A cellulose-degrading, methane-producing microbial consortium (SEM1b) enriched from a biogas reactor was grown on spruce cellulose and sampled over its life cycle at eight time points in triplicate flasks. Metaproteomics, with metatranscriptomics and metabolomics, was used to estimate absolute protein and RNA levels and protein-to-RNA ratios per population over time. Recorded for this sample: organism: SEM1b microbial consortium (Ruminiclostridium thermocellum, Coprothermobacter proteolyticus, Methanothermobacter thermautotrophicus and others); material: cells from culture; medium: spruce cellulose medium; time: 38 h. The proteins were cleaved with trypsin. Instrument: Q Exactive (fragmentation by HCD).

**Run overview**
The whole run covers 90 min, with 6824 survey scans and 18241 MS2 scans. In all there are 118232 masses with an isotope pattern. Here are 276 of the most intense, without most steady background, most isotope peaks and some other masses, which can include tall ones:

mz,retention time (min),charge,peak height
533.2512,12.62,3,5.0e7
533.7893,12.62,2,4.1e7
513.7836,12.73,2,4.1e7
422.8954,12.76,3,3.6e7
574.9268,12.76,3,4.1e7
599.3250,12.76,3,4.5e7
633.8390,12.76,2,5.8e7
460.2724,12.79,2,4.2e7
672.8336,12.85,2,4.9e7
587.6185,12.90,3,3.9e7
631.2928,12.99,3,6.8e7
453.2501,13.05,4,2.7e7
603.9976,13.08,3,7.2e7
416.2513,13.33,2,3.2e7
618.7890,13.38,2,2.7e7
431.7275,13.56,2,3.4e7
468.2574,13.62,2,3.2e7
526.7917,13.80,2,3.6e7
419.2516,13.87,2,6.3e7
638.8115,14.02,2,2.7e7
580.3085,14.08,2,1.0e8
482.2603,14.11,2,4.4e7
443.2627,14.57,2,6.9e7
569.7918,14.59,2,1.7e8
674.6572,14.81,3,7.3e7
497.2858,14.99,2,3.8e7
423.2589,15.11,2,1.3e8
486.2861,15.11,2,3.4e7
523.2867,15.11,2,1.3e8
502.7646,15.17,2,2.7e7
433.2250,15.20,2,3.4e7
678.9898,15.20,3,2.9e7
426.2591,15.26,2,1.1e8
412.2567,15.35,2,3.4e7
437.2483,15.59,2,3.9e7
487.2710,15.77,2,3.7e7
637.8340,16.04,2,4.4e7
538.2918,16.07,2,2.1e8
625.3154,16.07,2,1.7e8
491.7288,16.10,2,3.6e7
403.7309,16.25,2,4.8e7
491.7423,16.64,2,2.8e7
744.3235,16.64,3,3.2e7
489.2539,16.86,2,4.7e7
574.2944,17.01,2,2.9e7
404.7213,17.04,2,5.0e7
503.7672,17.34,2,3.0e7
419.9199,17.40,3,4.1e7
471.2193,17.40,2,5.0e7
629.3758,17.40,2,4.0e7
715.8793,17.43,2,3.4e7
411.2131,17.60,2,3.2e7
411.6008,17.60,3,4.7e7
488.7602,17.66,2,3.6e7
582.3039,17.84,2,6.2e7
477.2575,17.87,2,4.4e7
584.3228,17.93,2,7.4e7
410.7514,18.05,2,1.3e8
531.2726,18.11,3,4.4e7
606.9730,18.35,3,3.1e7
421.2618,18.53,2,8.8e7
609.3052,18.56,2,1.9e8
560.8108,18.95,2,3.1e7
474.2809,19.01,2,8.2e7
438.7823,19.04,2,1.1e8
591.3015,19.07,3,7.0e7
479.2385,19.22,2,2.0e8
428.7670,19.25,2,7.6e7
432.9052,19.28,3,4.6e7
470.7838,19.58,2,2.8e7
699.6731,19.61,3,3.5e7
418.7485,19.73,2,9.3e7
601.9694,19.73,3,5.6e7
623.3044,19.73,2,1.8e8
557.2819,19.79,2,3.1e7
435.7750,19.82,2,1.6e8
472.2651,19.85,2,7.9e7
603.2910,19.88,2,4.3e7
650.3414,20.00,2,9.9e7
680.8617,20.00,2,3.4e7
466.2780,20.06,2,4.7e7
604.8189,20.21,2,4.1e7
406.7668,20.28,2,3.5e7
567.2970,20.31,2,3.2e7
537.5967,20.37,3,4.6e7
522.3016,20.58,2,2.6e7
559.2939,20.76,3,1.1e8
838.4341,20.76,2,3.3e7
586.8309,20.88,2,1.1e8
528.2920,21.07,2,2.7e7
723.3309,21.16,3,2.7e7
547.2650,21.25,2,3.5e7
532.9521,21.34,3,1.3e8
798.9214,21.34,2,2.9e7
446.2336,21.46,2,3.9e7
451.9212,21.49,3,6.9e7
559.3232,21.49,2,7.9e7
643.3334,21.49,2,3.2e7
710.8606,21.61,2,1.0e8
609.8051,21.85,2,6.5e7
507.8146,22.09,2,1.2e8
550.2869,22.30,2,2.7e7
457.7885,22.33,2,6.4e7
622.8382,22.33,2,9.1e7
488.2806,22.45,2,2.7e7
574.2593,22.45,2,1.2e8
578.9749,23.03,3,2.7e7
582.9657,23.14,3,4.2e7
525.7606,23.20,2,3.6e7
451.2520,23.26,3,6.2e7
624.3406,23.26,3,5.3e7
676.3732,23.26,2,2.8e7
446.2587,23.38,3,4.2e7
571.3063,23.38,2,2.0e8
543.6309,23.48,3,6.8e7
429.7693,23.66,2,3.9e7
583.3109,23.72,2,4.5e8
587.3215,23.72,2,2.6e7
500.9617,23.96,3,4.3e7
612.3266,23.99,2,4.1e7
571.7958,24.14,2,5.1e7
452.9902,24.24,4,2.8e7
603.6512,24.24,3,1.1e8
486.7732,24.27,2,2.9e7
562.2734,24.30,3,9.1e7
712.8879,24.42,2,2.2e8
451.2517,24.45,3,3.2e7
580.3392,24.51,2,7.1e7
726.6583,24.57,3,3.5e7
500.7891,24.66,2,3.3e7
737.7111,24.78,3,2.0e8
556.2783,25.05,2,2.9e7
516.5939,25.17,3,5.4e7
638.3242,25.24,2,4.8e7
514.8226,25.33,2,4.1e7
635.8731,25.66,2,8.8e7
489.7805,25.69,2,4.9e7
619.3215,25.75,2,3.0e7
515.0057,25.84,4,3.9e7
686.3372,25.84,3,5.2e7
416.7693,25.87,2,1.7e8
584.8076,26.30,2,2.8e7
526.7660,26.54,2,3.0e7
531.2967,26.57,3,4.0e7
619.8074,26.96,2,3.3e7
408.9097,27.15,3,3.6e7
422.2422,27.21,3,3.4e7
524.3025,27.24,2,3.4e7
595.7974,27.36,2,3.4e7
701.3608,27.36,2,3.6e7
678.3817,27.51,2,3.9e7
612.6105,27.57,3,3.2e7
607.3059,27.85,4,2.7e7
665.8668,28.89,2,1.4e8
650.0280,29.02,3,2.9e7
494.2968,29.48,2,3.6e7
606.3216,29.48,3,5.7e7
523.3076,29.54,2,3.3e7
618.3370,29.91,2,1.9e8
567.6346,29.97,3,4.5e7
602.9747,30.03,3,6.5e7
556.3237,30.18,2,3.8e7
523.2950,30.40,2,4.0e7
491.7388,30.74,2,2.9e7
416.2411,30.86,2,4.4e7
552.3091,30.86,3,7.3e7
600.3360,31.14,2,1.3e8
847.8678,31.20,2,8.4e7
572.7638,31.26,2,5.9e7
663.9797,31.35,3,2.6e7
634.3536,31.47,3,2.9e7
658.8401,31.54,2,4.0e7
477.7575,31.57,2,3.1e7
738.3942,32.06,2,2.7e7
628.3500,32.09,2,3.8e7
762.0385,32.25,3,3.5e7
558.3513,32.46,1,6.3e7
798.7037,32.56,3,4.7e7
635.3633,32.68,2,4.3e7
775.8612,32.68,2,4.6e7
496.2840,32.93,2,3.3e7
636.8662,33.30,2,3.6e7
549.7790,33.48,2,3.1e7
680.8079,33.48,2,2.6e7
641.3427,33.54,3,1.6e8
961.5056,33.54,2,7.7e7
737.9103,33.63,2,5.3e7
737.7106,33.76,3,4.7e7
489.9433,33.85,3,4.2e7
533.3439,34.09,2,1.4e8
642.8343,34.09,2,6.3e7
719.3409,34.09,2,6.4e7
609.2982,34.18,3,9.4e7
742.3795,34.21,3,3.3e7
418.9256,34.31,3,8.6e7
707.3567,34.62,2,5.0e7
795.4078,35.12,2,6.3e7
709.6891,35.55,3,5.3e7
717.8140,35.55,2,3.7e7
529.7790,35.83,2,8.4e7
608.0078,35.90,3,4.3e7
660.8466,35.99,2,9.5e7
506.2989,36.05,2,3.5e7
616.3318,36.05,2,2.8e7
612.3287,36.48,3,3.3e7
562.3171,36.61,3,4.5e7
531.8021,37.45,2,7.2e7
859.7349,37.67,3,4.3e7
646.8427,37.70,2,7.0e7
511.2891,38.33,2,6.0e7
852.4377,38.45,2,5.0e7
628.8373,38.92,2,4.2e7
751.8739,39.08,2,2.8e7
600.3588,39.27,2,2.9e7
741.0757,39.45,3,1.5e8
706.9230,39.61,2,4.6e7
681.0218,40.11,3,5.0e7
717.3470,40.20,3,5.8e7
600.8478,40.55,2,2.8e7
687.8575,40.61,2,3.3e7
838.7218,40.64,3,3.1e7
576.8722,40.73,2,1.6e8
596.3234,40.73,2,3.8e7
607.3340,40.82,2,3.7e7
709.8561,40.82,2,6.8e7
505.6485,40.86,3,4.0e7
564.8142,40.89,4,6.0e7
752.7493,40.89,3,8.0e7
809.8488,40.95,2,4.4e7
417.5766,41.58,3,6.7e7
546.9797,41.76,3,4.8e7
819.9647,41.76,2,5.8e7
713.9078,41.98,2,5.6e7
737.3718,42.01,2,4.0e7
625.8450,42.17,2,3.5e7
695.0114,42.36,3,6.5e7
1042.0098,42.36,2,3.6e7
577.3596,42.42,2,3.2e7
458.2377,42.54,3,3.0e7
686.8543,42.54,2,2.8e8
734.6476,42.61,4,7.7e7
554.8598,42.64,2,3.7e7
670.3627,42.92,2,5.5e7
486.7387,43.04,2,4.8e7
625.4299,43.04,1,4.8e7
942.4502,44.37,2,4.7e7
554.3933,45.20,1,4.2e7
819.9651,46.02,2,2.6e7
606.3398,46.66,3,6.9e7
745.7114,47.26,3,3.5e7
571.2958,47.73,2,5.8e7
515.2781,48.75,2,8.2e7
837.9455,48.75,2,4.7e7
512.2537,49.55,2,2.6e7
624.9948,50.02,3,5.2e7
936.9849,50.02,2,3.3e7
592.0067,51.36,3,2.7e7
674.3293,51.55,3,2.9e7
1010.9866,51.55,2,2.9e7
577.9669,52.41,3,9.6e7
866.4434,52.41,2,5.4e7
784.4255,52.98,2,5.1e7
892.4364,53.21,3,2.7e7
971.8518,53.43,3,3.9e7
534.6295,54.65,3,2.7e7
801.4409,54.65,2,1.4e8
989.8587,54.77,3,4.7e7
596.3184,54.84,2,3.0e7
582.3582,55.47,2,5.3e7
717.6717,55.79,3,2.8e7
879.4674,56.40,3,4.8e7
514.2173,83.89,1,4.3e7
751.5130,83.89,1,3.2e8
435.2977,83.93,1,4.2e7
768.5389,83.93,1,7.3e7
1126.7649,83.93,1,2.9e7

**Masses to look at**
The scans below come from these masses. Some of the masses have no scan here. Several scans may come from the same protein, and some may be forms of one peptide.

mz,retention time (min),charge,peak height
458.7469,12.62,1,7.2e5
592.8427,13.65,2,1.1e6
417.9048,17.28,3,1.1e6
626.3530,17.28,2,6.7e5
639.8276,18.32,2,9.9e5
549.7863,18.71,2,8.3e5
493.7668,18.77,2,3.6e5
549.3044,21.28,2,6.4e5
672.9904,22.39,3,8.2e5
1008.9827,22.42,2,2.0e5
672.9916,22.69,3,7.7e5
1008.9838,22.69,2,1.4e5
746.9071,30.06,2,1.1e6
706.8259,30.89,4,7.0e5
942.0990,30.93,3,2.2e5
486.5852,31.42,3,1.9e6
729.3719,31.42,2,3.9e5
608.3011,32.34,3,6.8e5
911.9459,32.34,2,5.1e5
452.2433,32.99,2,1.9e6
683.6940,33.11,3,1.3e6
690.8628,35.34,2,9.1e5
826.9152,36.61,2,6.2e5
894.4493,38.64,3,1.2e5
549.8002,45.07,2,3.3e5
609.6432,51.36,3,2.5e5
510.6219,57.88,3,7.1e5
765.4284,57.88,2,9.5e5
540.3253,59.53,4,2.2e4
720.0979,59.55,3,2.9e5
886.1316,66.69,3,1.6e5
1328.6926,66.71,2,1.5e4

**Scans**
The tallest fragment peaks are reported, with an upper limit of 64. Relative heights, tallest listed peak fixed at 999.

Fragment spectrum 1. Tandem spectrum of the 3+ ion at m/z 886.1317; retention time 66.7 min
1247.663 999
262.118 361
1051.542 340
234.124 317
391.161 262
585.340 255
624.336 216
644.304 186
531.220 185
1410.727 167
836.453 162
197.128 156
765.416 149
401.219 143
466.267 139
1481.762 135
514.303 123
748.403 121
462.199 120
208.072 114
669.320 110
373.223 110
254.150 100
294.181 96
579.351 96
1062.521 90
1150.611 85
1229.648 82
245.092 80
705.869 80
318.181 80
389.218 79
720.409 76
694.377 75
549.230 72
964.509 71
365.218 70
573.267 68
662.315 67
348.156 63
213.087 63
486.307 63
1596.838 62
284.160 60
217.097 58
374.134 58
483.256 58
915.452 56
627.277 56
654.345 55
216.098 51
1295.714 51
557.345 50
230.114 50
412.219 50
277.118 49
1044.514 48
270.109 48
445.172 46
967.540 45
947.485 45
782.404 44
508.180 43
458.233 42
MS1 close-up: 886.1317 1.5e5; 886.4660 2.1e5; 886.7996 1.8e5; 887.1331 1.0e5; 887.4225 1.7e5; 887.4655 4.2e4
Fragment ions: 197.128 is PV internal | 216.098 is SQ internal | 234.124 is a2 | 245.092 is b2-NH3 | 254.150 is PVG internal | 262.118 is b2 | 277.118 is FE internal | 284.160 is PVS internal | 294.181 is y2 | 318.181 is GFL internal | 348.156 is FEA internal | 365.218 is y3 | 374.134 is b3-NH3 | 389.218 is GFLA internal | 391.161 is b3 | 401.219 is PVGF internal | 412.219 is PVSQ internal | 445.172 is b4-NH3 | 462.199 is b4 | 466.267 is y4 | 483.256 is PVSQA internal | 514.303 is PVGFL internal | 531.220 is b5-H2O | 549.230 is b5 | 579.351 is y5 | 585.340 is PVGFLA internal | 624.336 is y12^2+ | 644.304 is b6-H2O | 662.315 is b6 | 694.377 is y6 | 705.869 is y13^2+ | 765.416 is y7 | 836.453 is y8 | 915.452 is b9 | 947.485 is y9-NH3 | 964.509 is y9 | 1044.514 is b10-H2O | 1051.542 is y10 | 1062.521 is b10 | 1150.611 is y11 | 1229.648 is y12-H2O | 1247.663 is y12 | 1410.727 is y13 | 1481.762 is y14
Plausible peptides:
* NFEASIPVGFLAYPVSQAADITAFK | 99%
Source protein: Tryptophan--tRNA ligase (trpS, L7VPR4, Thermoclostridium stercorarium)

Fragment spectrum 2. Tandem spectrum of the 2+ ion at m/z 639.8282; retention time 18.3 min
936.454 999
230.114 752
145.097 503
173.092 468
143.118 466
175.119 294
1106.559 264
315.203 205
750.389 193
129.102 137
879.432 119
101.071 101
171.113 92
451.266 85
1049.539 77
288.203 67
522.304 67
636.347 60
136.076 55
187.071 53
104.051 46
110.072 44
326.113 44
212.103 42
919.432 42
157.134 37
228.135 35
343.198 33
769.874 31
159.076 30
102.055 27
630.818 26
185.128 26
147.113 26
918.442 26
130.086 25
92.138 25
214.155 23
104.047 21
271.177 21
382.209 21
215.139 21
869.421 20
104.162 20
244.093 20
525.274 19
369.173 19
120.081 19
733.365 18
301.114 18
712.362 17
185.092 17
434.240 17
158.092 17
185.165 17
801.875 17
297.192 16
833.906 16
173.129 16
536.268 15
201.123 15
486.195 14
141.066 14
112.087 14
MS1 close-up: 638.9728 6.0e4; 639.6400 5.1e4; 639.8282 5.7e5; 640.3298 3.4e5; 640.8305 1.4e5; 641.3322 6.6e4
Fragment ions: 102.055 is imm(E) | 112.087 is imm(R-NH3) | 136.076 is imm(Y) | 143.118 is GI-CO internal | 145.097 is a2 | 158.092 is y1-NH3 | 159.076 is GE-CO internal | 171.113 is GI internal | 173.092 is b2 | 175.119 is y1 | 187.071 is GE internal | 212.103 is b3-H2O | 228.135 is GIG internal | 230.114 is b3 | 244.093 is EN internal | 271.177 is y2-NH3 | 288.203 is y2 | 301.114 is GEN internal | 315.203 is a4 | 343.198 is b4 | 382.209 is b5-H2O | 434.240 is y3-NH3 | 451.266 is y3 | 522.304 is y4 | 525.274 is y9^2+ | 630.818 is p-H2O^2+ | 636.347 is y5 | 733.365 is y6-NH3 | 750.389 is y6 | 879.432 is y7 | 918.442 is y8-H2O | 919.432 is y8-NH3 | 936.454 is y8 | 1049.539 is y9 | 1106.559 is y10
Plausible peptides:
* TAGIGENNAYIR | 99%
Source protein: Acetate kinase (ackA, O52594, Acetivibrio thermocellus)

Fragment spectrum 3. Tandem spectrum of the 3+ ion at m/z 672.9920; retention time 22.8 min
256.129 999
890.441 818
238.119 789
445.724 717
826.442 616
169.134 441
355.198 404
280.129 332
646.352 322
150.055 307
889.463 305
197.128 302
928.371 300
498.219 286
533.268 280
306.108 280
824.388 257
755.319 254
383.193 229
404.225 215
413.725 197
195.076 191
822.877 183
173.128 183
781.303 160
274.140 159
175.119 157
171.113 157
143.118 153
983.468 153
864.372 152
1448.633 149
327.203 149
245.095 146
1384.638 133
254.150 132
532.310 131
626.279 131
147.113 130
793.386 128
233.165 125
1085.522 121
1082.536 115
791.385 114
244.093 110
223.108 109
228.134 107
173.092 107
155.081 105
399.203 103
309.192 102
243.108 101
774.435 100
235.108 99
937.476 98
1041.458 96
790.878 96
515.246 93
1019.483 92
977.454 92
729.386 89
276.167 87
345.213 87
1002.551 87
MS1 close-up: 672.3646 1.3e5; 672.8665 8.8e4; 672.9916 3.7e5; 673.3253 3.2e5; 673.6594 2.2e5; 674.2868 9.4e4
Fragment ions: 155.081 is b2-H2O | 173.092 is b2 | 175.119 is y1 | 254.150 is PVG internal | 256.129 is b3-H2O | 274.140 is b3 | 276.167 is y2 | 355.198 is b4-H2O | 383.193 is PVGE internal | 404.225 is y3 | 413.725 is y7-CH4SO^2+ | 445.724 is y7^2+ | 498.219 is PVGED internal | 533.268 is y4 | 626.279 is PVGEDQ internal | 646.352 is y5 | 729.386 is y6-CH4SO | 790.878 is y14-CH4SO^2+ | 791.385 is y14-CH4SO^2+ iso1 | 793.386 is y6 | 822.877 is y14^2+ | 826.442 is y7-CH4SO | 890.441 is y7 | 1019.483 is y8 | 1384.638 is y12-CH4SO | 1448.633 is y12
Plausible peptides:
* ATTVPVGEDQQ(deam)PM(ox)LEQTR | 95%
* ATTVPVGEDQ(deam)QPM(ox)LEQTR | 5%
Localization is not certain.
Source protein: Tryptophan--tRNA ligase (trpS, L7VPR4, Thermoclostridium stercorarium)

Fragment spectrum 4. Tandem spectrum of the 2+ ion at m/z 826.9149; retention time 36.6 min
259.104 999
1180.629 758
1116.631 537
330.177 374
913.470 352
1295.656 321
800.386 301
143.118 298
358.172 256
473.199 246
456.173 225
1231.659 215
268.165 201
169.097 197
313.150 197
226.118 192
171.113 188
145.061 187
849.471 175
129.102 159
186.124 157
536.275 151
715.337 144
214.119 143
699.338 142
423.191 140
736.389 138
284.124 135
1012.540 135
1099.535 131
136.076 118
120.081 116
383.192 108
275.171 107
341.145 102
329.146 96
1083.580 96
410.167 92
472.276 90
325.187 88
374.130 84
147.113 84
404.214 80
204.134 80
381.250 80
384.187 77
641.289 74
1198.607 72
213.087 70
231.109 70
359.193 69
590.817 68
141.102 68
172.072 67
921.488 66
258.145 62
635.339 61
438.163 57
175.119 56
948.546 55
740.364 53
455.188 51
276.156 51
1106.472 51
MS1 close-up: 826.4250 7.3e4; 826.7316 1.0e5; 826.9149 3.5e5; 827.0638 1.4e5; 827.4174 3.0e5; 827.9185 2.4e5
Fragment ions: 129.102 is y1-H2O | 136.076 is imm(Y) | 141.102 is PA-CO internal | 143.118 is AV-CO internal | 145.061 is b2 | 147.113 is y1 | 169.097 is PA internal | 171.113 is AV internal | 172.072 is GN internal | 186.124 is NV-CO internal | 213.087 is DP internal | 214.119 is NV internal | 231.109 is a3 | 258.145 is y2-H2O | 259.104 is b3 | 268.165 is PAV internal | 276.156 is y2 | 284.124 is DPA internal | 329.146 is NVD internal | 330.177 is a4 | 341.145 is b4-NH3 | 358.172 is b4 | 359.193 is y3-CH4SO | 381.250 is PAVI internal | 383.192 is VDPA internal | 423.191 is y3 | 455.188 is b5-H2O | 456.173 is b5-NH3 | 472.276 is y4-CH4SO | 473.199 is b5 | 536.275 is y4 | 590.817 is y10^2+ | 635.339 is y5-CH4SO | 641.289 is b7 | 699.338 is y5 | 736.389 is y6-CH4SO | 740.364 is b8 | 800.386 is y6 | 849.471 is y7-CH4SO | 913.470 is y7 | 948.546 is y8-CH4SO | 1012.540 is y8 | 1083.580 is y9 | 1099.535 is b11-H2O | 1116.631 is y10-CH4SO | 1180.629 is y10 | 1231.659 is y11-CH4SO | 1295.656 is y11
Plausible peptides:
* SGNVDPAVITYLM(ox)EK | 99%
Source protein: Acetate kinase (ackA, O52594, Acetivibrio thermocellus)

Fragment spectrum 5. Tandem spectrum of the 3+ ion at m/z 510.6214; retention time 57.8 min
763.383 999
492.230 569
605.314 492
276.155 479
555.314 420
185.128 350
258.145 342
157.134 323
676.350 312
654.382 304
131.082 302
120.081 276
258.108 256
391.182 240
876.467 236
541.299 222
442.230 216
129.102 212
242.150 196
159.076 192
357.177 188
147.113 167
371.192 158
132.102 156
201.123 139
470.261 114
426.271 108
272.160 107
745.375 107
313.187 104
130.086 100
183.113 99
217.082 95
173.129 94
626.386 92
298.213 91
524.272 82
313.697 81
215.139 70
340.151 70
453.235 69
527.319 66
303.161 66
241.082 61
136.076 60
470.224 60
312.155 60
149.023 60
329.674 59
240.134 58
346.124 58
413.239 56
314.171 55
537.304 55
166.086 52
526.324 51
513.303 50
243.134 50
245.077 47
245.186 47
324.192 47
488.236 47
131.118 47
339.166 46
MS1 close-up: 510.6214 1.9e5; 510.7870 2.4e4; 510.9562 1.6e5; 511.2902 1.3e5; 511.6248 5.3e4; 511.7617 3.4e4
Fragment ions: 129.102 is y1-H2O | 130.086 is y1-NH3 | 131.082 is SA-CO internal | 147.113 is y1 | 157.134 is a2 | 159.076 is SA internal | 173.129 is IS-CO internal | 183.113 is IS-H2O internal | 185.128 is b2 | 201.123 is IS internal | 215.139 is LT internal | 217.082 is TD internal | 242.150 is IQ internal | 245.077 is DE internal | 258.108 is QE internal | 258.145 is y2-H2O | 272.160 is ISA internal | 276.155 is y2 | 298.213 is b3 | 303.161 is y5^2+ | 313.187 is AIQ internal | 329.674 is y6-H2O^2+ | 339.166 is QEV-H2O internal | 346.124 is TDE internal | 357.177 is QEV internal | 371.192 is IQE internal | 391.182 is y3 | 426.271 is b4 | 442.230 is AIQE internal | 470.261 is IQEV internal | 492.230 is y4 | 527.319 is a5 | 537.304 is b5-H2O | 555.314 is b5 | 605.314 is y5 | 626.386 is a6 | 654.382 is b6 | 676.350 is y6 | 745.375 is y7-H2O | 763.383 is y7 | 876.467 is y8
Plausible peptides:
* LAIQEVISALTDEK | 99%
Source protein: Acetate kinase (ackA, O52594, Acetivibrio thermocellus)

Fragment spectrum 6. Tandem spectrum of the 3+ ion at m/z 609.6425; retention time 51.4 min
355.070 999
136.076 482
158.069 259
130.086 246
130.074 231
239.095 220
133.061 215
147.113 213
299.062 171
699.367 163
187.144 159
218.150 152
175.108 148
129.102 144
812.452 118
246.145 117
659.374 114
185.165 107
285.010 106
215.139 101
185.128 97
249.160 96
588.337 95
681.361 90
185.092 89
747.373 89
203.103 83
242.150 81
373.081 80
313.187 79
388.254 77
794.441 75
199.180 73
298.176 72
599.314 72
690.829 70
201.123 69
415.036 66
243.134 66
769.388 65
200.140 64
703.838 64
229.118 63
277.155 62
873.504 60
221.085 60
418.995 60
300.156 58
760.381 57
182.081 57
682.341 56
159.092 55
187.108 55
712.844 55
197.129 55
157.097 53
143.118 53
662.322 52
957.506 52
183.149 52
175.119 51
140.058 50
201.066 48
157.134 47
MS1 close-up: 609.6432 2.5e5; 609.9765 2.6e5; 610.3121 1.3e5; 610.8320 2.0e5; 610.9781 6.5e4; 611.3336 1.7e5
Fragment ions: none made
Plausible peptides: no peptide assigned

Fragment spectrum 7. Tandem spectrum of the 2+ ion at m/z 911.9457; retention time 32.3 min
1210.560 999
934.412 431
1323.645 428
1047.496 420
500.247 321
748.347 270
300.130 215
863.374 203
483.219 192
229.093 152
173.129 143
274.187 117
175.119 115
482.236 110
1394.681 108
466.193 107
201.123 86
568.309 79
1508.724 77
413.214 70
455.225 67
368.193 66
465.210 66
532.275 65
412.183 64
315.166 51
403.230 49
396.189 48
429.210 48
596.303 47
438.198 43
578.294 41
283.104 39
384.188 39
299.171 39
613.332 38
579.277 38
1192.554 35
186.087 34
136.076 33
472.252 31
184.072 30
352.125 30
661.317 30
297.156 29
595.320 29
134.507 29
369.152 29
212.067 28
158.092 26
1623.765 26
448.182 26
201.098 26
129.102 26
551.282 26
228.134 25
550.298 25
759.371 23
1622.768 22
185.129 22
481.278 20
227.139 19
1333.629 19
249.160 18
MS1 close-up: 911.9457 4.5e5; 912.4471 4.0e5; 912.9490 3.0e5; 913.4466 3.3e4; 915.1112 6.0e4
Fragment ions: 136.076 is imm(Y) | 158.092 is y1-NH3 | 173.129 is a2 | 175.119 is y1 | 185.129 is AI internal | 186.087 is NA internal | 201.098 is NN-CO internal | 201.123 is b2 | 228.134 is LN internal | 229.093 is NN internal | 274.187 is y2 | 297.156 is b3-H2O | 299.171 is NAI internal | 300.130 is NNA internal | 315.166 is b3 | 403.230 is y3 | 412.183 is b4-NH3 | 413.214 is LNNA internal | 429.210 is b4 | 472.252 is a5 | 482.236 is b5-H2O | 483.219 is b5-NH3 | 500.247 is b5 | 532.275 is y4 | 595.320 is b6-H2O | 596.303 is b6-NH3 | 613.332 is b6 | 661.317 is y5 | 748.347 is y6 | 759.371 is b7-NH3 | 863.374 is y7 | 934.412 is y8 | 1047.496 is y9 | 1192.554 is y10-H2O | 1210.560 is y10 | 1323.645 is y11 | 1394.681 is y12 | 1508.724 is y13 | 1622.768 is y14 | 1623.765 is y14 iso1
Plausible peptides:
* SLNNAIYLADSEEEVR | 99%
Source protein: Tryptophan--tRNA ligase (trpS, L7VPR4, Thermoclostridium stercorarium)

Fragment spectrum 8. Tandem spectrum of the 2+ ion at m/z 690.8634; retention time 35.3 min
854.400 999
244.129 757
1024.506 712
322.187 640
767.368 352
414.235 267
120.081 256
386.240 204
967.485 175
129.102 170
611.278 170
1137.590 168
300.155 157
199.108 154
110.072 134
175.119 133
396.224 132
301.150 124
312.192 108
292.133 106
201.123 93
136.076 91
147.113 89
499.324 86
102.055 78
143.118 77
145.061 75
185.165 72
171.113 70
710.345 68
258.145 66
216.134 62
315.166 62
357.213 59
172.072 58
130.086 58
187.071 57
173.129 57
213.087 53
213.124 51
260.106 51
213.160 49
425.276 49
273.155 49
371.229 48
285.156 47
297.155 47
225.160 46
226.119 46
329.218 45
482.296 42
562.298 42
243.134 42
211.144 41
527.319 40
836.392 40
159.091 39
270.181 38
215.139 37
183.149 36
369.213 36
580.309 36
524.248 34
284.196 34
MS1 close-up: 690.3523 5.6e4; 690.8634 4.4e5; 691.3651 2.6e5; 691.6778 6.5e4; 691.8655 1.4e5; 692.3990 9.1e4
Fragment ions: 120.081 is imm(F) | 143.118 is LG-CO internal | 145.061 is b2 | 171.113 is LG internal | 173.129 is IS-CO internal | 175.119 is y1 | 185.165 is VL-CO internal | 201.123 is IS internal | 213.160 is VL internal | 216.134 is a3 | 226.119 is b3-H2O | 244.129 is b3 | 258.145 is GIS internal | 270.181 is GVL internal | 284.196 is LGI internal | 315.166 is GISG internal | 322.187 is y2 | 329.218 is a4 | 357.213 is b4 | 371.229 is LGIS internal | 386.240 is a5 | 396.224 is b5-H2O | 414.235 is b5 | 499.324 is a6 | 524.248 is y4 | 527.319 is b6 | 611.278 is y5 | 710.345 is y6 | 767.368 is y7 | 836.392 is y8-H2O | 854.400 is y8 | 967.485 is y9 | 1024.506 is y10 | 1137.590 is y11
Plausible peptides:
* SGVLGISGVSSDFR | 99%
Source protein: Acetate kinase (ackA, O52594, Acetivibrio thermocellus)

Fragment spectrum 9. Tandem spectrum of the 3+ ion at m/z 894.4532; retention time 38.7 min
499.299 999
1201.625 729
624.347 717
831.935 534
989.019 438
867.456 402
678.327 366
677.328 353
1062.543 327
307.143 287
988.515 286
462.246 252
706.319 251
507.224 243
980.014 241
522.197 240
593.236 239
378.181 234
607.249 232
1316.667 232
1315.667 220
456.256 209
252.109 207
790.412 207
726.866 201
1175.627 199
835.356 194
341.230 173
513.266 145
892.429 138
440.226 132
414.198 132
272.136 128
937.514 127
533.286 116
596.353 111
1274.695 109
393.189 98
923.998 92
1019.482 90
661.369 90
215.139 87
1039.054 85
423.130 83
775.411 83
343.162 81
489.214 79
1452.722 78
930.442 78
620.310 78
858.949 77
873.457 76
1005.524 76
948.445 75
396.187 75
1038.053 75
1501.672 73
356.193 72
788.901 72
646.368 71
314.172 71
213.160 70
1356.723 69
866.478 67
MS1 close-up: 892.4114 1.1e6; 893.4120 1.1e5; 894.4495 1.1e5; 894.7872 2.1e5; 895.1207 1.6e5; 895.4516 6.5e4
Fragment ions: 252.109 is HN internal | 272.136 is RD internal | 307.143 is y2 | 314.172 is ELA internal | 341.230 is b3 | 378.181 is y3 | 423.130 is RDC(triox) internal | 456.256 is b4 | 462.246 is PLHN internal | 489.214 is y4-H2O | 507.224 is y4 | 522.197 is RDC(triox)V internal | 607.249 is b5 | 620.310 is y5 | 677.328 is y6 | 678.327 is a6 | 706.319 is b6 | 726.866 is y13^2+ | 790.412 is y7 | 831.935 is y15^2+ | 835.356 is b7 | 867.456 is y16^2+ | 923.998 is y17^2+ | 930.442 is b8-H2O | 948.445 is b8 | 988.515 is y18^2+ | 989.019 is y18^2+ iso1 | 1019.482 is b9 | 1038.053 is y19^2+ | 1201.625 is y11 | 1315.667 is y12 | 1316.667 is y12 iso1 | 1452.722 is y13
Plausible peptides:
* AIRDC(triox)VELAPLHNPSNIIGIEAC(cam)K | 90%
Source protein: Acetate kinase (ackA, O52594, Acetivibrio thermocellus)

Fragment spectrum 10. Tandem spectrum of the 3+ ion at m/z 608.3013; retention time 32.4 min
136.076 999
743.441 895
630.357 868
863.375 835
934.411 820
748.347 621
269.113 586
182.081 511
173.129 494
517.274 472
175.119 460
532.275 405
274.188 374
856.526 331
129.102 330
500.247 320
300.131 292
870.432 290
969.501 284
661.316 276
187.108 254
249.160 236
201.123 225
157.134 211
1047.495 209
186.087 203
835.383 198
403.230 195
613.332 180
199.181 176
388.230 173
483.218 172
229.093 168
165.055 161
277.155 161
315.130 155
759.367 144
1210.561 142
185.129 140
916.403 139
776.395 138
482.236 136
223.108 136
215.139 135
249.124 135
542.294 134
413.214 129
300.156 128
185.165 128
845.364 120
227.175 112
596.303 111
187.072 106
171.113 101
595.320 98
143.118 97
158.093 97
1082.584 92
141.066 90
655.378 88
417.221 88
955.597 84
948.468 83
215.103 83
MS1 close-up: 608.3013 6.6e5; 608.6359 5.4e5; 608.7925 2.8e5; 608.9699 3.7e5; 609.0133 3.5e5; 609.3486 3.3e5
Same neutral mass as scan 7, in a different charge state and at about the same time. Recurring here: scan 7's y3, y4, y5, y6, y7, y8, y9 and y10.
Fragment ions: 136.076 is imm(Y) | 157.134 is AI-CO internal | 158.093 is y1-NH3 | 173.129 is a2 | 175.119 is y1 | 185.129 is AI internal | 186.087 is NA internal | 187.072 is AD internal | 201.123 is b2 | 229.093 is NN internal | 249.160 is IY-CO internal | 274.188 is y2 | 277.155 is IY internal | 300.131 is NNA internal | 300.156 is LAD internal | 403.230 is y3 | 413.214 is LNNA internal | 482.236 is b5-H2O | 483.218 is b5-NH3 | 500.247 is b5 | 532.275 is y4 | 595.320 is b6-H2O | 596.303 is b6-NH3 | 613.332 is b6 | 661.316 is y5 | 748.347 is y6 | 759.367 is b7-NH3 | 776.395 is b7 | 845.364 is y7-H2O | 863.375 is y7 | 916.403 is y8-H2O | 934.411 is y8 | 1047.495 is y9 | 1210.561 is y10
Plausible peptides:
* SLNNAIYLADSEEEVR | 99%
Source protein: Tryptophan--tRNA ligase (trpS, L7VPR4, Thermoclostridium stercorarium)

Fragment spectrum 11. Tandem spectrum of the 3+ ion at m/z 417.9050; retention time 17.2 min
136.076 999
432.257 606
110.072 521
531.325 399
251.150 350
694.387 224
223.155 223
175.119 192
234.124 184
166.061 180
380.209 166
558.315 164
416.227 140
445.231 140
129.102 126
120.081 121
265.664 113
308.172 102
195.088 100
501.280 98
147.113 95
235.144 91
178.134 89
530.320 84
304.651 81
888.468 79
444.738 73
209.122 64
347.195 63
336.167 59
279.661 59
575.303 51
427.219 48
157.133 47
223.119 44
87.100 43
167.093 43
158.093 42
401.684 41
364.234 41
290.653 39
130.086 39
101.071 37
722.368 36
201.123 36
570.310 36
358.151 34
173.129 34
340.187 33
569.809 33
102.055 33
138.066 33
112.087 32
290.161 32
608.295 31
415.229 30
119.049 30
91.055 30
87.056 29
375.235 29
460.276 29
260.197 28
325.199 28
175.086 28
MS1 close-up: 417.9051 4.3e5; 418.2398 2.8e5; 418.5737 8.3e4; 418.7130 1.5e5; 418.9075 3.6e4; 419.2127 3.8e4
Fragment ions: 110.072 is imm(H) | 112.087 is imm(R-NH3) | 136.076 is imm(Y) | 158.093 is y1-NH3 | 167.093 is GH-CO internal | 173.129 is SL-CO internal | 175.119 is y1 | 195.088 is GH internal | 201.123 is SL internal | 223.155 is a2 | 251.150 is b2 | 279.661 is b5^2+ | 308.172 is HIG internal | 358.151 is GHY internal | 364.234 is b3 | 375.235 is y3 | 380.209 is y10^3+ | 415.229 is y4-NH3 | 416.227 is y7^2+ | 432.257 is y4 | 444.738 is y8^2+ | 445.231 is HIGH internal | 501.280 is y9^2+ | 530.320 is a5 | 531.325 is y5 | 558.315 is b5 | 569.809 is y10^2+ | 570.310 is y10^2+ iso1 | 694.387 is y6 | 888.468 is y8
Plausible peptides:
* LHIGHYVGSLR | 99%
Source protein: Tryptophan--tRNA ligase (trpS, L7VPR4, Thermoclostridium stercorarium)

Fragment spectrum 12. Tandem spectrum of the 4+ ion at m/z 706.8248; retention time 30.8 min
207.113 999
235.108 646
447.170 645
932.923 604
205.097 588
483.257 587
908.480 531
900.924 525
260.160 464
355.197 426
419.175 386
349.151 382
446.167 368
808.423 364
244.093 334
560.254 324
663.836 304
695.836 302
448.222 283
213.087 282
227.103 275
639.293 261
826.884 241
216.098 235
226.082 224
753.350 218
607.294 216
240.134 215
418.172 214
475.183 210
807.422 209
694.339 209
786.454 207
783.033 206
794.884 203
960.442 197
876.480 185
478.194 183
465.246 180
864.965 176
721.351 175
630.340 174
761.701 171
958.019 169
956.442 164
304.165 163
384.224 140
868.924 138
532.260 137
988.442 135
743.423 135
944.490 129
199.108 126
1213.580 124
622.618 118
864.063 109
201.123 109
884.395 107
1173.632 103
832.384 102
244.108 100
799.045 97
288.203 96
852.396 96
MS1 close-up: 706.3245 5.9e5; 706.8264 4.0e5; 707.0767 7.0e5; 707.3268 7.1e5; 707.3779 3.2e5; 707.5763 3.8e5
Fragment ions: 207.113 is a2 | 235.108 is b2 | 288.203 is y2 | 349.151 is b3 | 355.197 is PEK internal | 475.183 is PDFD internal | 478.194 is b4 | 483.257 is PEKQ internal | 607.294 is y10-CH4SO^2+ | 630.340 is y5-CH4SO | 639.293 is y10^2+ | 663.836 is y11-CH4SO^2+ | 694.339 is y5 | 695.836 is y11^2+ | 721.351 is y12-CH4SO^2+ | 743.423 is y6-CH4SO | 753.350 is y12^2+ | 783.033 is y19^3+ | 794.884 is y13-CH4SO^2+ | 807.422 is y6 | 826.884 is y13^2+ | 832.384 is b7 | 852.396 is y14-CH4SO^2+ | 864.063 is y21^3+ | 884.395 is y14^2+ | 900.924 is y15-CH4SO^2+ | 932.923 is y15^2+ | 960.442 is b8 | 988.442 is y16-NH3^2+ | 1213.580 is y10-CH4SO
Plausible peptides:
* YANEPEKQPDFDLGM(ox)EHLC(cam)M(ox)VLR | 99%
Source protein: Dihydroorotase (COPRO5265_0356, B5Y7H5, Coprothermobacter proteolyticus)

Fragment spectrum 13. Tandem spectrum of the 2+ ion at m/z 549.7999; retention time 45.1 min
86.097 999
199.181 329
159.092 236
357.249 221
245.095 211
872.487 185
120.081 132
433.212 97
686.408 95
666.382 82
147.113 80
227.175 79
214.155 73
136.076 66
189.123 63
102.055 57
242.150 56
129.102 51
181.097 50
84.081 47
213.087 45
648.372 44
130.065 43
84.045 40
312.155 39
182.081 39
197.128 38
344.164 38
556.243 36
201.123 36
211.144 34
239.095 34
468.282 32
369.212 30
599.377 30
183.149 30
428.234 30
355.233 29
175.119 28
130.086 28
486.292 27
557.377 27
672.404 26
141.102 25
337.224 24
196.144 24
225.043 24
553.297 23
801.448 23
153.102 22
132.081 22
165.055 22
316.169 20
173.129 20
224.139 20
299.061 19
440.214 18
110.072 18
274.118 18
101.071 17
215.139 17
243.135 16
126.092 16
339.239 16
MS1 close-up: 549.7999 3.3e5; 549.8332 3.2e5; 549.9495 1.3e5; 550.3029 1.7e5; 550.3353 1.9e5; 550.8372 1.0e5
Fragment ions: 84.045 is imm(Q-NH3) | 86.097 is imm(L/I) | 101.071 is a1 | 189.123 is y2 | 214.155 is a2 | 224.139 is b2-H2O | 242.150 is b2 | 312.155 is PDV internal | 337.224 is b3-H2O | 344.164 is VPM(ox) internal | 355.233 is b3 | 369.212 is y4-CH4SO | 433.212 is y4 | 468.282 is y5-CH4SO | 556.243 is PDVPM(ox) internal | 648.372 is b6-H2O | 666.382 is b6
Plausible peptides:
* QILPDVPM(ox)VA | 40%
Source protein: Acetate kinase (ackA, O52594, Acetivibrio thermocellus), if the peptide is right

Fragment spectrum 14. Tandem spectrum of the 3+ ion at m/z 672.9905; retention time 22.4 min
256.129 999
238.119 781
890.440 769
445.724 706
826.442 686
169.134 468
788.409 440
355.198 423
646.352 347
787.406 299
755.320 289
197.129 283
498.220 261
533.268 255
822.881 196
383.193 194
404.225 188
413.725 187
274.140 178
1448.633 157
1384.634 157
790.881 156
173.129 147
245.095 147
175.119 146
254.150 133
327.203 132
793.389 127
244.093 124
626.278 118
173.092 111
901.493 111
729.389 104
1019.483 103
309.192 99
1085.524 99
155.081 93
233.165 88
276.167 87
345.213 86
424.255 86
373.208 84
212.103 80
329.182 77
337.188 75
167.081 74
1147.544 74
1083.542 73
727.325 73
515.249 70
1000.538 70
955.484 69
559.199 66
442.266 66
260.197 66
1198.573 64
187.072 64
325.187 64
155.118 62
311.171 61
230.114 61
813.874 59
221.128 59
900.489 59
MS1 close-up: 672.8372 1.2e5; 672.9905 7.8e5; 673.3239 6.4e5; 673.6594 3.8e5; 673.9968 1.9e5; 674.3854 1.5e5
The same precursor as scan 3 and at about the same time. The peaks in common include that scan's y4, y5, y6, y7, y7^2+, y8, y12 and y14^2+.
Fragment ions: 155.081 is b2-H2O | 169.134 is VP-CO internal | 173.092 is b2 | 175.119 is y1 | 187.072 is GE internal | 197.129 is VP internal | 212.103 is QT-H2O internal | 230.114 is QT internal | 244.093 is DQ internal | 245.095 is PM(ox) internal | 254.150 is PVG internal | 256.129 is b3-H2O | 274.140 is b3 | 276.167 is y2 | 345.213 is a4 | 355.198 is b4-H2O | 373.208 is b4 | 383.193 is PVGE internal | 404.225 is y3 | 413.725 is y7-CH4SO^2+ | 445.724 is y7^2+ | 498.220 is PVGED internal | 533.268 is y4 | 626.278 is PVGEDQ internal | 646.352 is y5 | 729.389 is y6-CH4SO | 790.881 is y14-CH4SO^2+ | 793.389 is y6 | 813.874 is y14-H2O^2+ | 822.881 is y14^2+ | 826.442 is y7-CH4SO | 890.440 is y7 | 955.484 is y8-CH4SO | 1019.483 is y8 | 1083.542 is y9-CH4SO | 1147.544 is y9 | 1198.573 is y10-CH4SO | 1384.634 is y12-CH4SO | 1448.633 is y12
Plausible peptides:
* ATTVPVGEDQQ(deam)PM(ox)LEQTR | 90%
* ATTVPVGEDQ(deam)QPM(ox)LEQTR | 5%
Localization is not certain.
Source protein: Tryptophan--tRNA ligase (trpS, L7VPR4, Thermoclostridium stercorarium)

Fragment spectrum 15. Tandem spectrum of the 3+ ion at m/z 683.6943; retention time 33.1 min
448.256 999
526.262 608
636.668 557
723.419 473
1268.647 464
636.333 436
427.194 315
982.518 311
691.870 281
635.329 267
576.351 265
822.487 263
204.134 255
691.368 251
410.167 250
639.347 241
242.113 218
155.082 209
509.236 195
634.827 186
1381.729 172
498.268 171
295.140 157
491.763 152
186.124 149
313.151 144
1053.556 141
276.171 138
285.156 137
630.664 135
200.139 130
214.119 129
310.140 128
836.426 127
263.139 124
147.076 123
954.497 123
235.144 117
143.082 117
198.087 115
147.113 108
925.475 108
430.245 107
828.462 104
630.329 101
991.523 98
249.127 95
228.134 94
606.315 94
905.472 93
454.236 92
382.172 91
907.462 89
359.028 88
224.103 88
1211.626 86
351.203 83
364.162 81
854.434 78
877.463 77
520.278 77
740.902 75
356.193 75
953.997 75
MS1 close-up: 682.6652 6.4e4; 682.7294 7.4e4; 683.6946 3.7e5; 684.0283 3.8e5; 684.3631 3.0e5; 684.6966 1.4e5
Fragment ions: 143.082 is b2 | 147.113 is y1 | 186.124 is y2-H2O | 204.134 is y2 | 224.103 is PGS-H2O internal | 228.134 is IGG internal | 242.113 is PGS internal | 285.156 is ANV internal | 313.151 is APGS internal | 351.203 is y3 | 427.194 is PGSAN internal | 430.245 is y4-H2O | 448.256 is y4 | 491.763 is y8^2+ | 526.262 is PGSANV internal | 576.351 is y5 | 606.315 is y11^2+ | 634.827 is y12^2+ | 635.329 is y12^2+ iso1 | 636.333 is y19^3+ | 636.668 is y19^3+ iso1 | 691.368 is y13^2+ | 691.870 is y13^2+ iso1 | 723.419 is y6 | 740.902 is y14^2+ | 822.487 is y7 | 905.472 is y18^2+ | 953.997 is y19^2+ | 954.497 is y19^2+ iso1 | 982.518 is y8 | 1053.556 is y9 | 1211.626 is y11 | 1268.647 is y12 | 1381.729 is y13
Plausible peptides:
* AAPGSANVIGGTAC(cam)VFKPFGK | 99%
Source protein: Dihydroorotase (COPRO5265_0356, B5Y7H5, Coprothermobacter proteolyticus)

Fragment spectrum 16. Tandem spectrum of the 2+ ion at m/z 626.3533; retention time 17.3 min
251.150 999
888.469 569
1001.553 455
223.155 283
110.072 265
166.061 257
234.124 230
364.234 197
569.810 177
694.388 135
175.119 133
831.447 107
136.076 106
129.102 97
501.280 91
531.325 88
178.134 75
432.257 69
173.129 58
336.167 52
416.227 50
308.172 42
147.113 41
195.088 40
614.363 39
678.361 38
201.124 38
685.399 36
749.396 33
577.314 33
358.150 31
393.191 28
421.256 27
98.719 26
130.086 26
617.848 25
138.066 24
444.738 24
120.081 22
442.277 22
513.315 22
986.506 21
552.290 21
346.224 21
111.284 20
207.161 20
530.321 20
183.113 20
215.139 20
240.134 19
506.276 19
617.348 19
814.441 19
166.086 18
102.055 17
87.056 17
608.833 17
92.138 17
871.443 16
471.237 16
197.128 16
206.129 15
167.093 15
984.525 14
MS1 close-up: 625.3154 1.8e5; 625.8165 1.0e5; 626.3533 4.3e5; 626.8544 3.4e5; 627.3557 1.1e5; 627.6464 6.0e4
The same neutral mass as scan 11, in a different charge state and at about the same time. Recurring here: scan 11's y4, y5, y6, y7^2+, y8, y8^2+, y9^2+ and y10^2+.
Fragment ions: 110.072 is imm(H) | 136.076 is imm(Y) | 167.093 is GH-CO internal | 173.129 is SL-CO internal | 175.119 is y1 | 183.113 is SL-H2O internal | 195.088 is GH internal | 201.124 is SL internal | 223.155 is a2 | 251.150 is b2 | 308.172 is HIG internal | 346.224 is b3-H2O | 358.150 is GHY internal | 364.234 is b3 | 416.227 is y7^2+ | 421.256 is b4 | 432.257 is y4 | 444.738 is y8^2+ | 471.237 is IGHY internal | 501.280 is y9^2+ | 513.315 is y5-H2O | 531.325 is y5 | 569.810 is y10^2+ | 617.348 is p-H2O^2+ | 617.848 is p-H2O^2+ iso1 | 694.388 is y6 | 831.447 is y7 | 871.443 is y8-NH3 | 888.469 is y8 | 984.525 is y9-NH3 | 1001.553 is y9
Plausible peptides:
* LHIGHYVGSLR | 99%
Source protein: Tryptophan--tRNA ligase (trpS, L7VPR4, Thermoclostridium stercorarium)

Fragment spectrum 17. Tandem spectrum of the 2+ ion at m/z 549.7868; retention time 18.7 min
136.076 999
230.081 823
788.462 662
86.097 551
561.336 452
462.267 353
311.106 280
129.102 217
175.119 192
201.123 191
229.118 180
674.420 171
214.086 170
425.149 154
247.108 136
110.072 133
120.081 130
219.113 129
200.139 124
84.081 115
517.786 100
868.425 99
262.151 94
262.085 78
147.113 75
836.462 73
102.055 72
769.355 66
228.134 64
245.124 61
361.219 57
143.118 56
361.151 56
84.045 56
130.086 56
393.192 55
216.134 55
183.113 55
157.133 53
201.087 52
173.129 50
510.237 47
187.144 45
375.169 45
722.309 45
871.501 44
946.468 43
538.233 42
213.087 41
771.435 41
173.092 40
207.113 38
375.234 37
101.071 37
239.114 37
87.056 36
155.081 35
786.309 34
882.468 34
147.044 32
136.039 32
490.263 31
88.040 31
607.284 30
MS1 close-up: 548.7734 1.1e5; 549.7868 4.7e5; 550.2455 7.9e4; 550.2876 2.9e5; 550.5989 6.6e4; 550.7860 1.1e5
Fragment ions: 86.097 is imm(L/I) | 87.056 is imm(N) | 136.076 is imm(Y) | 173.129 is VT-CO internal | 175.119 is y1 | 183.113 is VT-H2O internal | 200.139 is NL-CO internal | 201.123 is VT internal | 228.134 is NL internal | 245.124 is y2-NH3 | 247.108 is b2-CH4SO | 262.085 is M(ox)N internal | 262.151 is y2 | 311.106 is b2 | 361.151 is b3-CH4SO | 361.219 is y3 | 375.169 is M(ox)NL internal | 425.149 is b3 | 462.267 is y4 | 510.237 is a4 | 517.786 is p-CH4SO^2+ | 538.233 is b4 | 561.336 is y5 | 674.420 is y6 | 771.435 is y7-NH3 | 788.462 is y7 | 871.501 is y8-CH4SO
Plausible peptides:
* YM(ox)NLVTVSR | 99%
Source protein: Tryptophan--tRNA ligase (trpS, L7VPR4, Thermoclostridium stercorarium)

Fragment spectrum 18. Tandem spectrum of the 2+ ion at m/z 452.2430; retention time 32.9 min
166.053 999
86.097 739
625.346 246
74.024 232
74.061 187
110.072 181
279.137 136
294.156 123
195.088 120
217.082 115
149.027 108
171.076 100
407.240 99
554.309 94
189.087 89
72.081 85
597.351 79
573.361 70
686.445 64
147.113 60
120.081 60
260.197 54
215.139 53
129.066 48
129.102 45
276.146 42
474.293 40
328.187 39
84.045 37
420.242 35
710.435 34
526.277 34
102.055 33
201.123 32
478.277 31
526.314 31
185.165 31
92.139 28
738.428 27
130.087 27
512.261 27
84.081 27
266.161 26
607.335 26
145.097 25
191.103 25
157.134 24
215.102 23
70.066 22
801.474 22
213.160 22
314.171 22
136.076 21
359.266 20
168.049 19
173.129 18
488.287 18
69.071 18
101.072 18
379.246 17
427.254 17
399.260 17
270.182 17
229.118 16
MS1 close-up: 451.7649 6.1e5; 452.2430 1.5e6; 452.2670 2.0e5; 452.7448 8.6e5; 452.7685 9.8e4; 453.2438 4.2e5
Fragment ions: 72.081 is imm(V) | 86.097 is imm(L/I) | 102.055 is y1-CH4SO | 110.072 is imm(H) | 120.081 is imm(F) | 166.053 is y1 | 185.165 is VL-CO internal | 195.088 is b2 | 213.160 is VL internal | 215.139 is y2-CH4SO | 266.161 is a3 | 270.182 is GVL internal | 276.146 is b3-H2O | 279.137 is y2 | 294.156 is b3 | 379.246 is a4 | 407.240 is b4 | 420.242 is p-CH4SO^2+ | 526.314 is a5 | 554.309 is b5 | 597.351 is a6 | 607.335 is b6-H2O | 625.346 is b6 | 710.435 is a7 | 738.428 is b7
Plausible peptides:
* HGVLFAIM(ox) | 99%
Source protein: Dihydroorotase (COPRO5265_0356, B5Y7H5, Coprothermobacter proteolyticus)

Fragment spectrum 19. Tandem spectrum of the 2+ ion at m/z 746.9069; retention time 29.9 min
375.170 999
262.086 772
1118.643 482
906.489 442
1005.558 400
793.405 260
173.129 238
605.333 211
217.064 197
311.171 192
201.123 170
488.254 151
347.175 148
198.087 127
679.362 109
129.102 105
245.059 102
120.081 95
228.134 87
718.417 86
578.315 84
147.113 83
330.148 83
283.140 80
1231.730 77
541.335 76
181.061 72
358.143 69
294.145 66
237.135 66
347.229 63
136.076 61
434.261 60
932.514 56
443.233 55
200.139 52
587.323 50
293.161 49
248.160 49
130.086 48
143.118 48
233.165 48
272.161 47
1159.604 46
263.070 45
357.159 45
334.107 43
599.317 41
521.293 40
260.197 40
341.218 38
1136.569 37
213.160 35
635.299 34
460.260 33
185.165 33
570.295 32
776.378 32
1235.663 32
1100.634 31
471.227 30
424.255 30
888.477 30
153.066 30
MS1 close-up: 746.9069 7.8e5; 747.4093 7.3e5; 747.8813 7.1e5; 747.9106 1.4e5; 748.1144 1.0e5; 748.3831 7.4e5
Fragment ions: 129.102 is y1-H2O | 130.086 is y1-NH3 | 147.113 is y1 | 173.129 is SL-CO internal | 185.165 is LV-CO internal | 198.087 is b2-CH4SO | 200.139 is NI-CO internal | 201.123 is SL internal | 213.160 is LV internal | 228.134 is NI internal | 245.059 is b2-NH3 | 260.197 is y2 | 262.086 is b2 | 311.171 is b3-CH4SO | 341.218 is NIL internal | 347.175 is a3 | 347.229 is y3 | 357.159 is b3-H2O | 358.143 is b3-NH3 | 375.170 is b3 | 424.255 is b4-CH4SO | 434.261 is y4 | 460.260 is a4 | 471.227 is b4-NH3 | 488.254 is b4 | 521.293 is y5 | 570.295 is b5-NH3 | 578.315 is y6 | 587.323 is b5 | 679.362 is y7 | 776.378 is y8-NH3 | 793.405 is y8 | 888.477 is y9-H2O | 906.489 is y9 | 1005.558 is y10 | 1100.634 is y11-H2O | 1118.643 is y11 | 1231.730 is y12
Plausible peptides:
* M(ox)NILVINTGSSSLK | 99%
Source protein: Acetate kinase (ackA, O52594, Acetivibrio thermocellus)

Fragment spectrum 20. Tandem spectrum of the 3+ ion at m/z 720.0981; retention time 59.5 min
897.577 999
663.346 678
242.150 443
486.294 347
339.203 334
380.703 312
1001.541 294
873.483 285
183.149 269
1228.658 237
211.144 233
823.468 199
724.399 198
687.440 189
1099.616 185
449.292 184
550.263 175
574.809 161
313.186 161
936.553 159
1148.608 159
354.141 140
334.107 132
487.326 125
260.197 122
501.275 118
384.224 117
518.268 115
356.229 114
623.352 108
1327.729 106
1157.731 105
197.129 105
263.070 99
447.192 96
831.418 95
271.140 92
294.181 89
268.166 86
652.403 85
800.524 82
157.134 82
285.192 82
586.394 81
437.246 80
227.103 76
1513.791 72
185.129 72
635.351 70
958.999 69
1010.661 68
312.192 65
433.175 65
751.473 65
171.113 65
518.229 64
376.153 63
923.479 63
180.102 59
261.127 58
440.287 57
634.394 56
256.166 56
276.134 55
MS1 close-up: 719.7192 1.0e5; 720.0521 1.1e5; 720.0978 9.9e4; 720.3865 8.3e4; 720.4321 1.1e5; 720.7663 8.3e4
Fragment ions: 157.134 is LA-CO internal | 171.113 is GL internal | 183.149 is IP-CO internal | 185.129 is LA internal | 197.129 is PV internal | 211.144 is IP internal | 242.150 is IQ internal | 276.134 is QF internal | 294.181 is PLT-H2O internal | 312.192 is PLT internal | 339.203 is PIQ internal | 354.141 is b3 | 380.703 is b7^2+ | 437.246 is b8^2+ | 440.287 is y9-H2O^2+ | 449.292 is y9^2+ | 487.326 is y5 | 501.275 is b9^2+ | 550.263 is b5 | 574.809 is b10^2+ | 586.394 is y6 | 634.394 is y12-H2O^2+ | 635.351 is a6 | 663.346 is b6 | 687.440 is y7 | 800.524 is y8 | 873.483 is b8 | 897.577 is y9 | 1001.541 is b9 | 1010.661 is y10 | 1148.608 is b10 | 1157.731 is y11
Plausible peptides:
* TDHPVIPIQFLPLTVGLAVK | 99%
Source protein: Dihydroorotase (COPRO5265_0356, B5Y7H5, Coprothermobacter proteolyticus)

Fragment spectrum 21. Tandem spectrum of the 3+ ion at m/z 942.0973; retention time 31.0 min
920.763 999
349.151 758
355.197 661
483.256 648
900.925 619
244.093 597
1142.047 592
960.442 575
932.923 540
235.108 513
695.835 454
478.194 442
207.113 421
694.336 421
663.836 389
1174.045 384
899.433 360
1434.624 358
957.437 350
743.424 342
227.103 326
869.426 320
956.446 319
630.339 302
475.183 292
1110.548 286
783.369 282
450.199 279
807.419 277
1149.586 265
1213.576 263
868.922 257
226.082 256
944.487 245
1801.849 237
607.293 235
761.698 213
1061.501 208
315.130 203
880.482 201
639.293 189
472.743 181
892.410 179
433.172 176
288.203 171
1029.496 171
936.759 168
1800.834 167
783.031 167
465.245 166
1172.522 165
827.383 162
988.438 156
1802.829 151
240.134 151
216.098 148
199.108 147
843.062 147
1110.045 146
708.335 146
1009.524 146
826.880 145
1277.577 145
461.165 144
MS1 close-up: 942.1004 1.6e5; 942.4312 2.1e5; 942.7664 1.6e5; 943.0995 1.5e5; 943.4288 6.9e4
The same neutral mass as scan 12, in a different charge state and at about the same time. The peaks in common include that scan's b8, y2, y5, y6, y10^2+, y11^2+, y13^2+ and y15^2+.
Fragment ions: 207.113 is a2 | 235.108 is b2 | 288.203 is y2 | 315.130 is ANE internal | 349.151 is b3 | 355.197 is PEK internal | 433.172 is DLGM(ox) internal | 450.199 is a4 | 461.165 is b4-NH3 | 472.743 is y7^2+ | 475.183 is PDFD internal | 478.194 is b4 | 483.256 is PEKQ internal | 607.293 is y10-CH4SO^2+ | 630.339 is y5-CH4SO | 639.293 is y10^2+ | 663.836 is y11-CH4SO^2+ | 694.336 is y5 | 695.835 is y11^2+ | 743.424 is y6-CH4SO | 807.419 is y6 | 826.880 is y13^2+ | 827.383 is y13^2+ iso1 | 880.482 is y7-CH4SO | 900.925 is y15-CH4SO^2+ | 920.763 is p-CH4SO^3+ | 932.923 is y15^2+ | 944.487 is y7 | 960.442 is b8 | 988.438 is y16-NH3^2+ | 1009.524 is y8-CH4SO | 1142.047 is y19-CH4SO^2+ | 1172.522 is b10 | 1174.045 is y19^2+ | 1213.576 is y10-CH4SO | 1277.577 is y10 | 1434.624 is b12 | 1800.834 is y15-CH4SO | 1801.849 is y15-CH4SO iso1
Plausible peptides:
* YANEPEKQPDFDLGM(ox)EHLC(cam)M(ox)VLR | 99%
Source protein: Dihydroorotase (COPRO5265_0356, B5Y7H5, Coprothermobacter proteolyticus)

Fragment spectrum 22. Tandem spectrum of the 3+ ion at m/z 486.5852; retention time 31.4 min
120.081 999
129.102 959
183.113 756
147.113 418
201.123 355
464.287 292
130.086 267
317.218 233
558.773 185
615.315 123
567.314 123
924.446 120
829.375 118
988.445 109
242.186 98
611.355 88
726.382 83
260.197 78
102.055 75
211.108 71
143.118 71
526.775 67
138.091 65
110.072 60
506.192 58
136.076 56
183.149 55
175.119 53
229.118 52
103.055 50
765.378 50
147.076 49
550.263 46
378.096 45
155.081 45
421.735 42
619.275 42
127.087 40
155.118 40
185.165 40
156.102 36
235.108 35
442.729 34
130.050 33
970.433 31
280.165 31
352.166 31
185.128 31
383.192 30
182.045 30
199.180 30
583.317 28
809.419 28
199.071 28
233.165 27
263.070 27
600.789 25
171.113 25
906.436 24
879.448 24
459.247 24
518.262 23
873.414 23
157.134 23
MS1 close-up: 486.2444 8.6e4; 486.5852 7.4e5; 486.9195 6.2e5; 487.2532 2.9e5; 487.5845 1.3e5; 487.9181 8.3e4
Fragment ions: 102.055 is a1 | 120.081 is imm(F) | 129.102 is y1-H2O | 130.086 is y1-NH3 | 143.118 is GI-CO internal | 147.113 is y1 | 171.113 is GI internal | 201.123 is a2 | 211.108 is b2-H2O | 229.118 is b2 | 242.186 is y2-H2O | 260.197 is y2 | 263.070 is DM(ox) internal | 317.218 is y3 | 352.166 is FFG internal | 378.096 is DM(ox)D internal | 464.287 is y4 | 506.192 is KDM(ox)D internal | 526.775 is y9-CH4SO^2+ | 550.263 is y9-NH3^2+ | 558.773 is y9^2+ | 567.314 is b5-H2O | 583.317 is y10-CH4SO^2+ | 611.355 is y5 | 615.315 is y10^2+ | 726.382 is y6 | 809.419 is y7-CH4SO | 829.375 is b7-H2O | 873.414 is y7 | 924.446 is y8-CH4SO | 970.433 is y8-H2O | 988.445 is y8
Plausible peptides:
* EVLKDM(ox)DFFGIK | 99%
Source protein: Acetate kinase (ackA, O52594, Acetivibrio thermocellus)

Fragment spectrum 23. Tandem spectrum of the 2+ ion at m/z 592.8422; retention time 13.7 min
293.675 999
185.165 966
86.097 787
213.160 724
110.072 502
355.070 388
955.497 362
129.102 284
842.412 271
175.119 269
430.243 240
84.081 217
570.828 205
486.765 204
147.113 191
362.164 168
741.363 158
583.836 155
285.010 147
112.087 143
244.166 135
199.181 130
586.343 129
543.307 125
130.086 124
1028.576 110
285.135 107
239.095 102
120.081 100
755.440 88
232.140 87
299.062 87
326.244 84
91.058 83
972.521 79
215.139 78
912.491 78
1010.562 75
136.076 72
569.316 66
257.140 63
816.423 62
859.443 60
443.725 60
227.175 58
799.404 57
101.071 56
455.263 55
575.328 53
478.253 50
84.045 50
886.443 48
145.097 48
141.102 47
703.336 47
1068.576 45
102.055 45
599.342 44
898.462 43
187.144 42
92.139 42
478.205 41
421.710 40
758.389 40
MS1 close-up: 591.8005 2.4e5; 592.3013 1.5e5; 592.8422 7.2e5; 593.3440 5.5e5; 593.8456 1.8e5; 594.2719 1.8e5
Fragment ions: 86.097 is imm(L/I) | 112.087 is imm(R-NH3) | 175.119 is y1 | 185.165 is a2 | 187.144 is LT-CO internal | 199.181 is IL-CO internal | 213.160 is b2 | 215.139 is LT internal | 227.175 is IL internal | 232.140 is y2 | 293.675 is y5^2+ | 326.244 is b3 | 421.710 is y8-NH3^2+ | 430.243 is y4 | 478.253 is y9-NH3^2+ | 486.765 is y9^2+ | 543.307 is y10^2+ | 569.316 is y5-NH3 | 583.836 is p-H2O^2+ | 586.343 is y5 | 599.342 is b6 | 741.363 is y7-NH3 | 755.440 is b7 | 758.389 is y7 | 842.412 is y8-NH3 | 859.443 is y8 | 955.497 is y9-NH3 | 972.521 is y9 | 1010.562 is b10 | 1068.576 is y10-NH3
Plausible peptides:
* VILTGDRPTGR | 99%
Source protein: Tryptophan--tRNA ligase (trpS, L7VPR4, Thermoclostridium stercorarium)

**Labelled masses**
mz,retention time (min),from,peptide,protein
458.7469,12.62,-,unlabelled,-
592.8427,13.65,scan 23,VILTGDRPTGR,trpS
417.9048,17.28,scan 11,LHIGHYVGSLR,trpS
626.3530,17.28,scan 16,LHIGHYVGSLR,trpS
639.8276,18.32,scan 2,TAGIGENNAYIR,ackA
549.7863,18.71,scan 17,YM(ox)NLVTVSR,trpS
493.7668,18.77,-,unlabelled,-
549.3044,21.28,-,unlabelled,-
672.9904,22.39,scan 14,ATTVPVGEDQQ(deam)PM(ox)LEQTR (site uncertain),trpS
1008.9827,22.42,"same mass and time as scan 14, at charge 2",ATTVPVGEDQQ(deam)PM(ox)LEQTR (site uncertain),trpS
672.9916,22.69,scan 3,ATTVPVGEDQQ(deam)PM(ox)LEQTR (site uncertain),trpS
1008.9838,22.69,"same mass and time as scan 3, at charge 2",ATTVPVGEDQQ(deam)PM(ox)LEQTR (site uncertain),trpS
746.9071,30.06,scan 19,M(ox)NILVINTGSSSLK,ackA
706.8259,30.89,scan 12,YANEPEKQPDFDLGM(ox)EHLC(cam)M(ox)VLR,Dihydroorotase (B5Y7H5)
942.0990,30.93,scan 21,YANEPEKQPDFDLGM(ox)EHLC(cam)M(ox)VLR,Dihydroorotase (B5Y7H5)
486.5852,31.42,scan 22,EVLKDM(ox)DFFGIK,ackA
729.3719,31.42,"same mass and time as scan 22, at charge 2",EVLKDM(ox)DFFGIK,ackA
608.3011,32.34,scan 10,SLNNAIYLADSEEEVR,trpS
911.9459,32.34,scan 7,SLNNAIYLADSEEEVR,trpS
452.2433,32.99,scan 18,HGVLFAIM(ox),Dihydroorotase (B5Y7H5)
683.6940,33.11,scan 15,AAPGSANVIGGTAC(cam)VFKPFGK,Dihydroorotase (B5Y7H5)
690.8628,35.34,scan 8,SGVLGISGVSSDFR,ackA
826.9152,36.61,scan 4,SGNVDPAVITYLM(ox)EK,ackA
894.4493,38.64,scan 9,AIRDC(triox)VELAPLHNPSNIIGIEAC(cam)K,ackA
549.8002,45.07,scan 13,QILPDVPM(ox)VA (only a guess),"ackA, if the peptide is right"
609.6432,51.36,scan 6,unlabelled,-
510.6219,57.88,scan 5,LAIQEVISALTDEK,ackA
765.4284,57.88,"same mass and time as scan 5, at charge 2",LAIQEVISALTDEK,ackA
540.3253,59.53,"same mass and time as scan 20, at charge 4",TDHPVIPIQFLPLTVGLAVK,Dihydroorotase (B5Y7H5)
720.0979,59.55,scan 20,TDHPVIPIQFLPLTVGLAVK,Dihydroorotase (B5Y7H5)
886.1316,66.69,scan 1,NFEASIPVGFLAYPVSQAADITAFK,trpS
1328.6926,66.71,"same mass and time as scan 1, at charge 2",NFEASIPVGFLAYPVSQAADITAFK,trpS

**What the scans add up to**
- Scans 1, 3, 7, 10, 11, 14, 16, 17 and 23: 6 peptides of Tryptophan--tRNA ligase (trpS, L7VPR4, Thermoclostridium stercorarium). These scans cover residues 4-25, 98-106, 121-163 and 205-220 of its 361 residues.
- Scans 2, 4, 5, 8, 9, 19 and 22: 7 peptides of Acetate kinase (ackA, O52594, Acetivibrio thermocellus). These scans cover residues 1-14, 62-75, 112-135, 242-256, 272-285, 329-340 and 342-353 of its 399 residues. Scan 13 may belong here too.
- Scans 12, 15, 18, 20 and 21: 4 peptides of Dihydroorotase (COPRO5265_0356, B5Y7H5, Coprothermobacter proteolyticus). These scans cover residues 115-135, 194-216 and 295-322 of its 388 residues.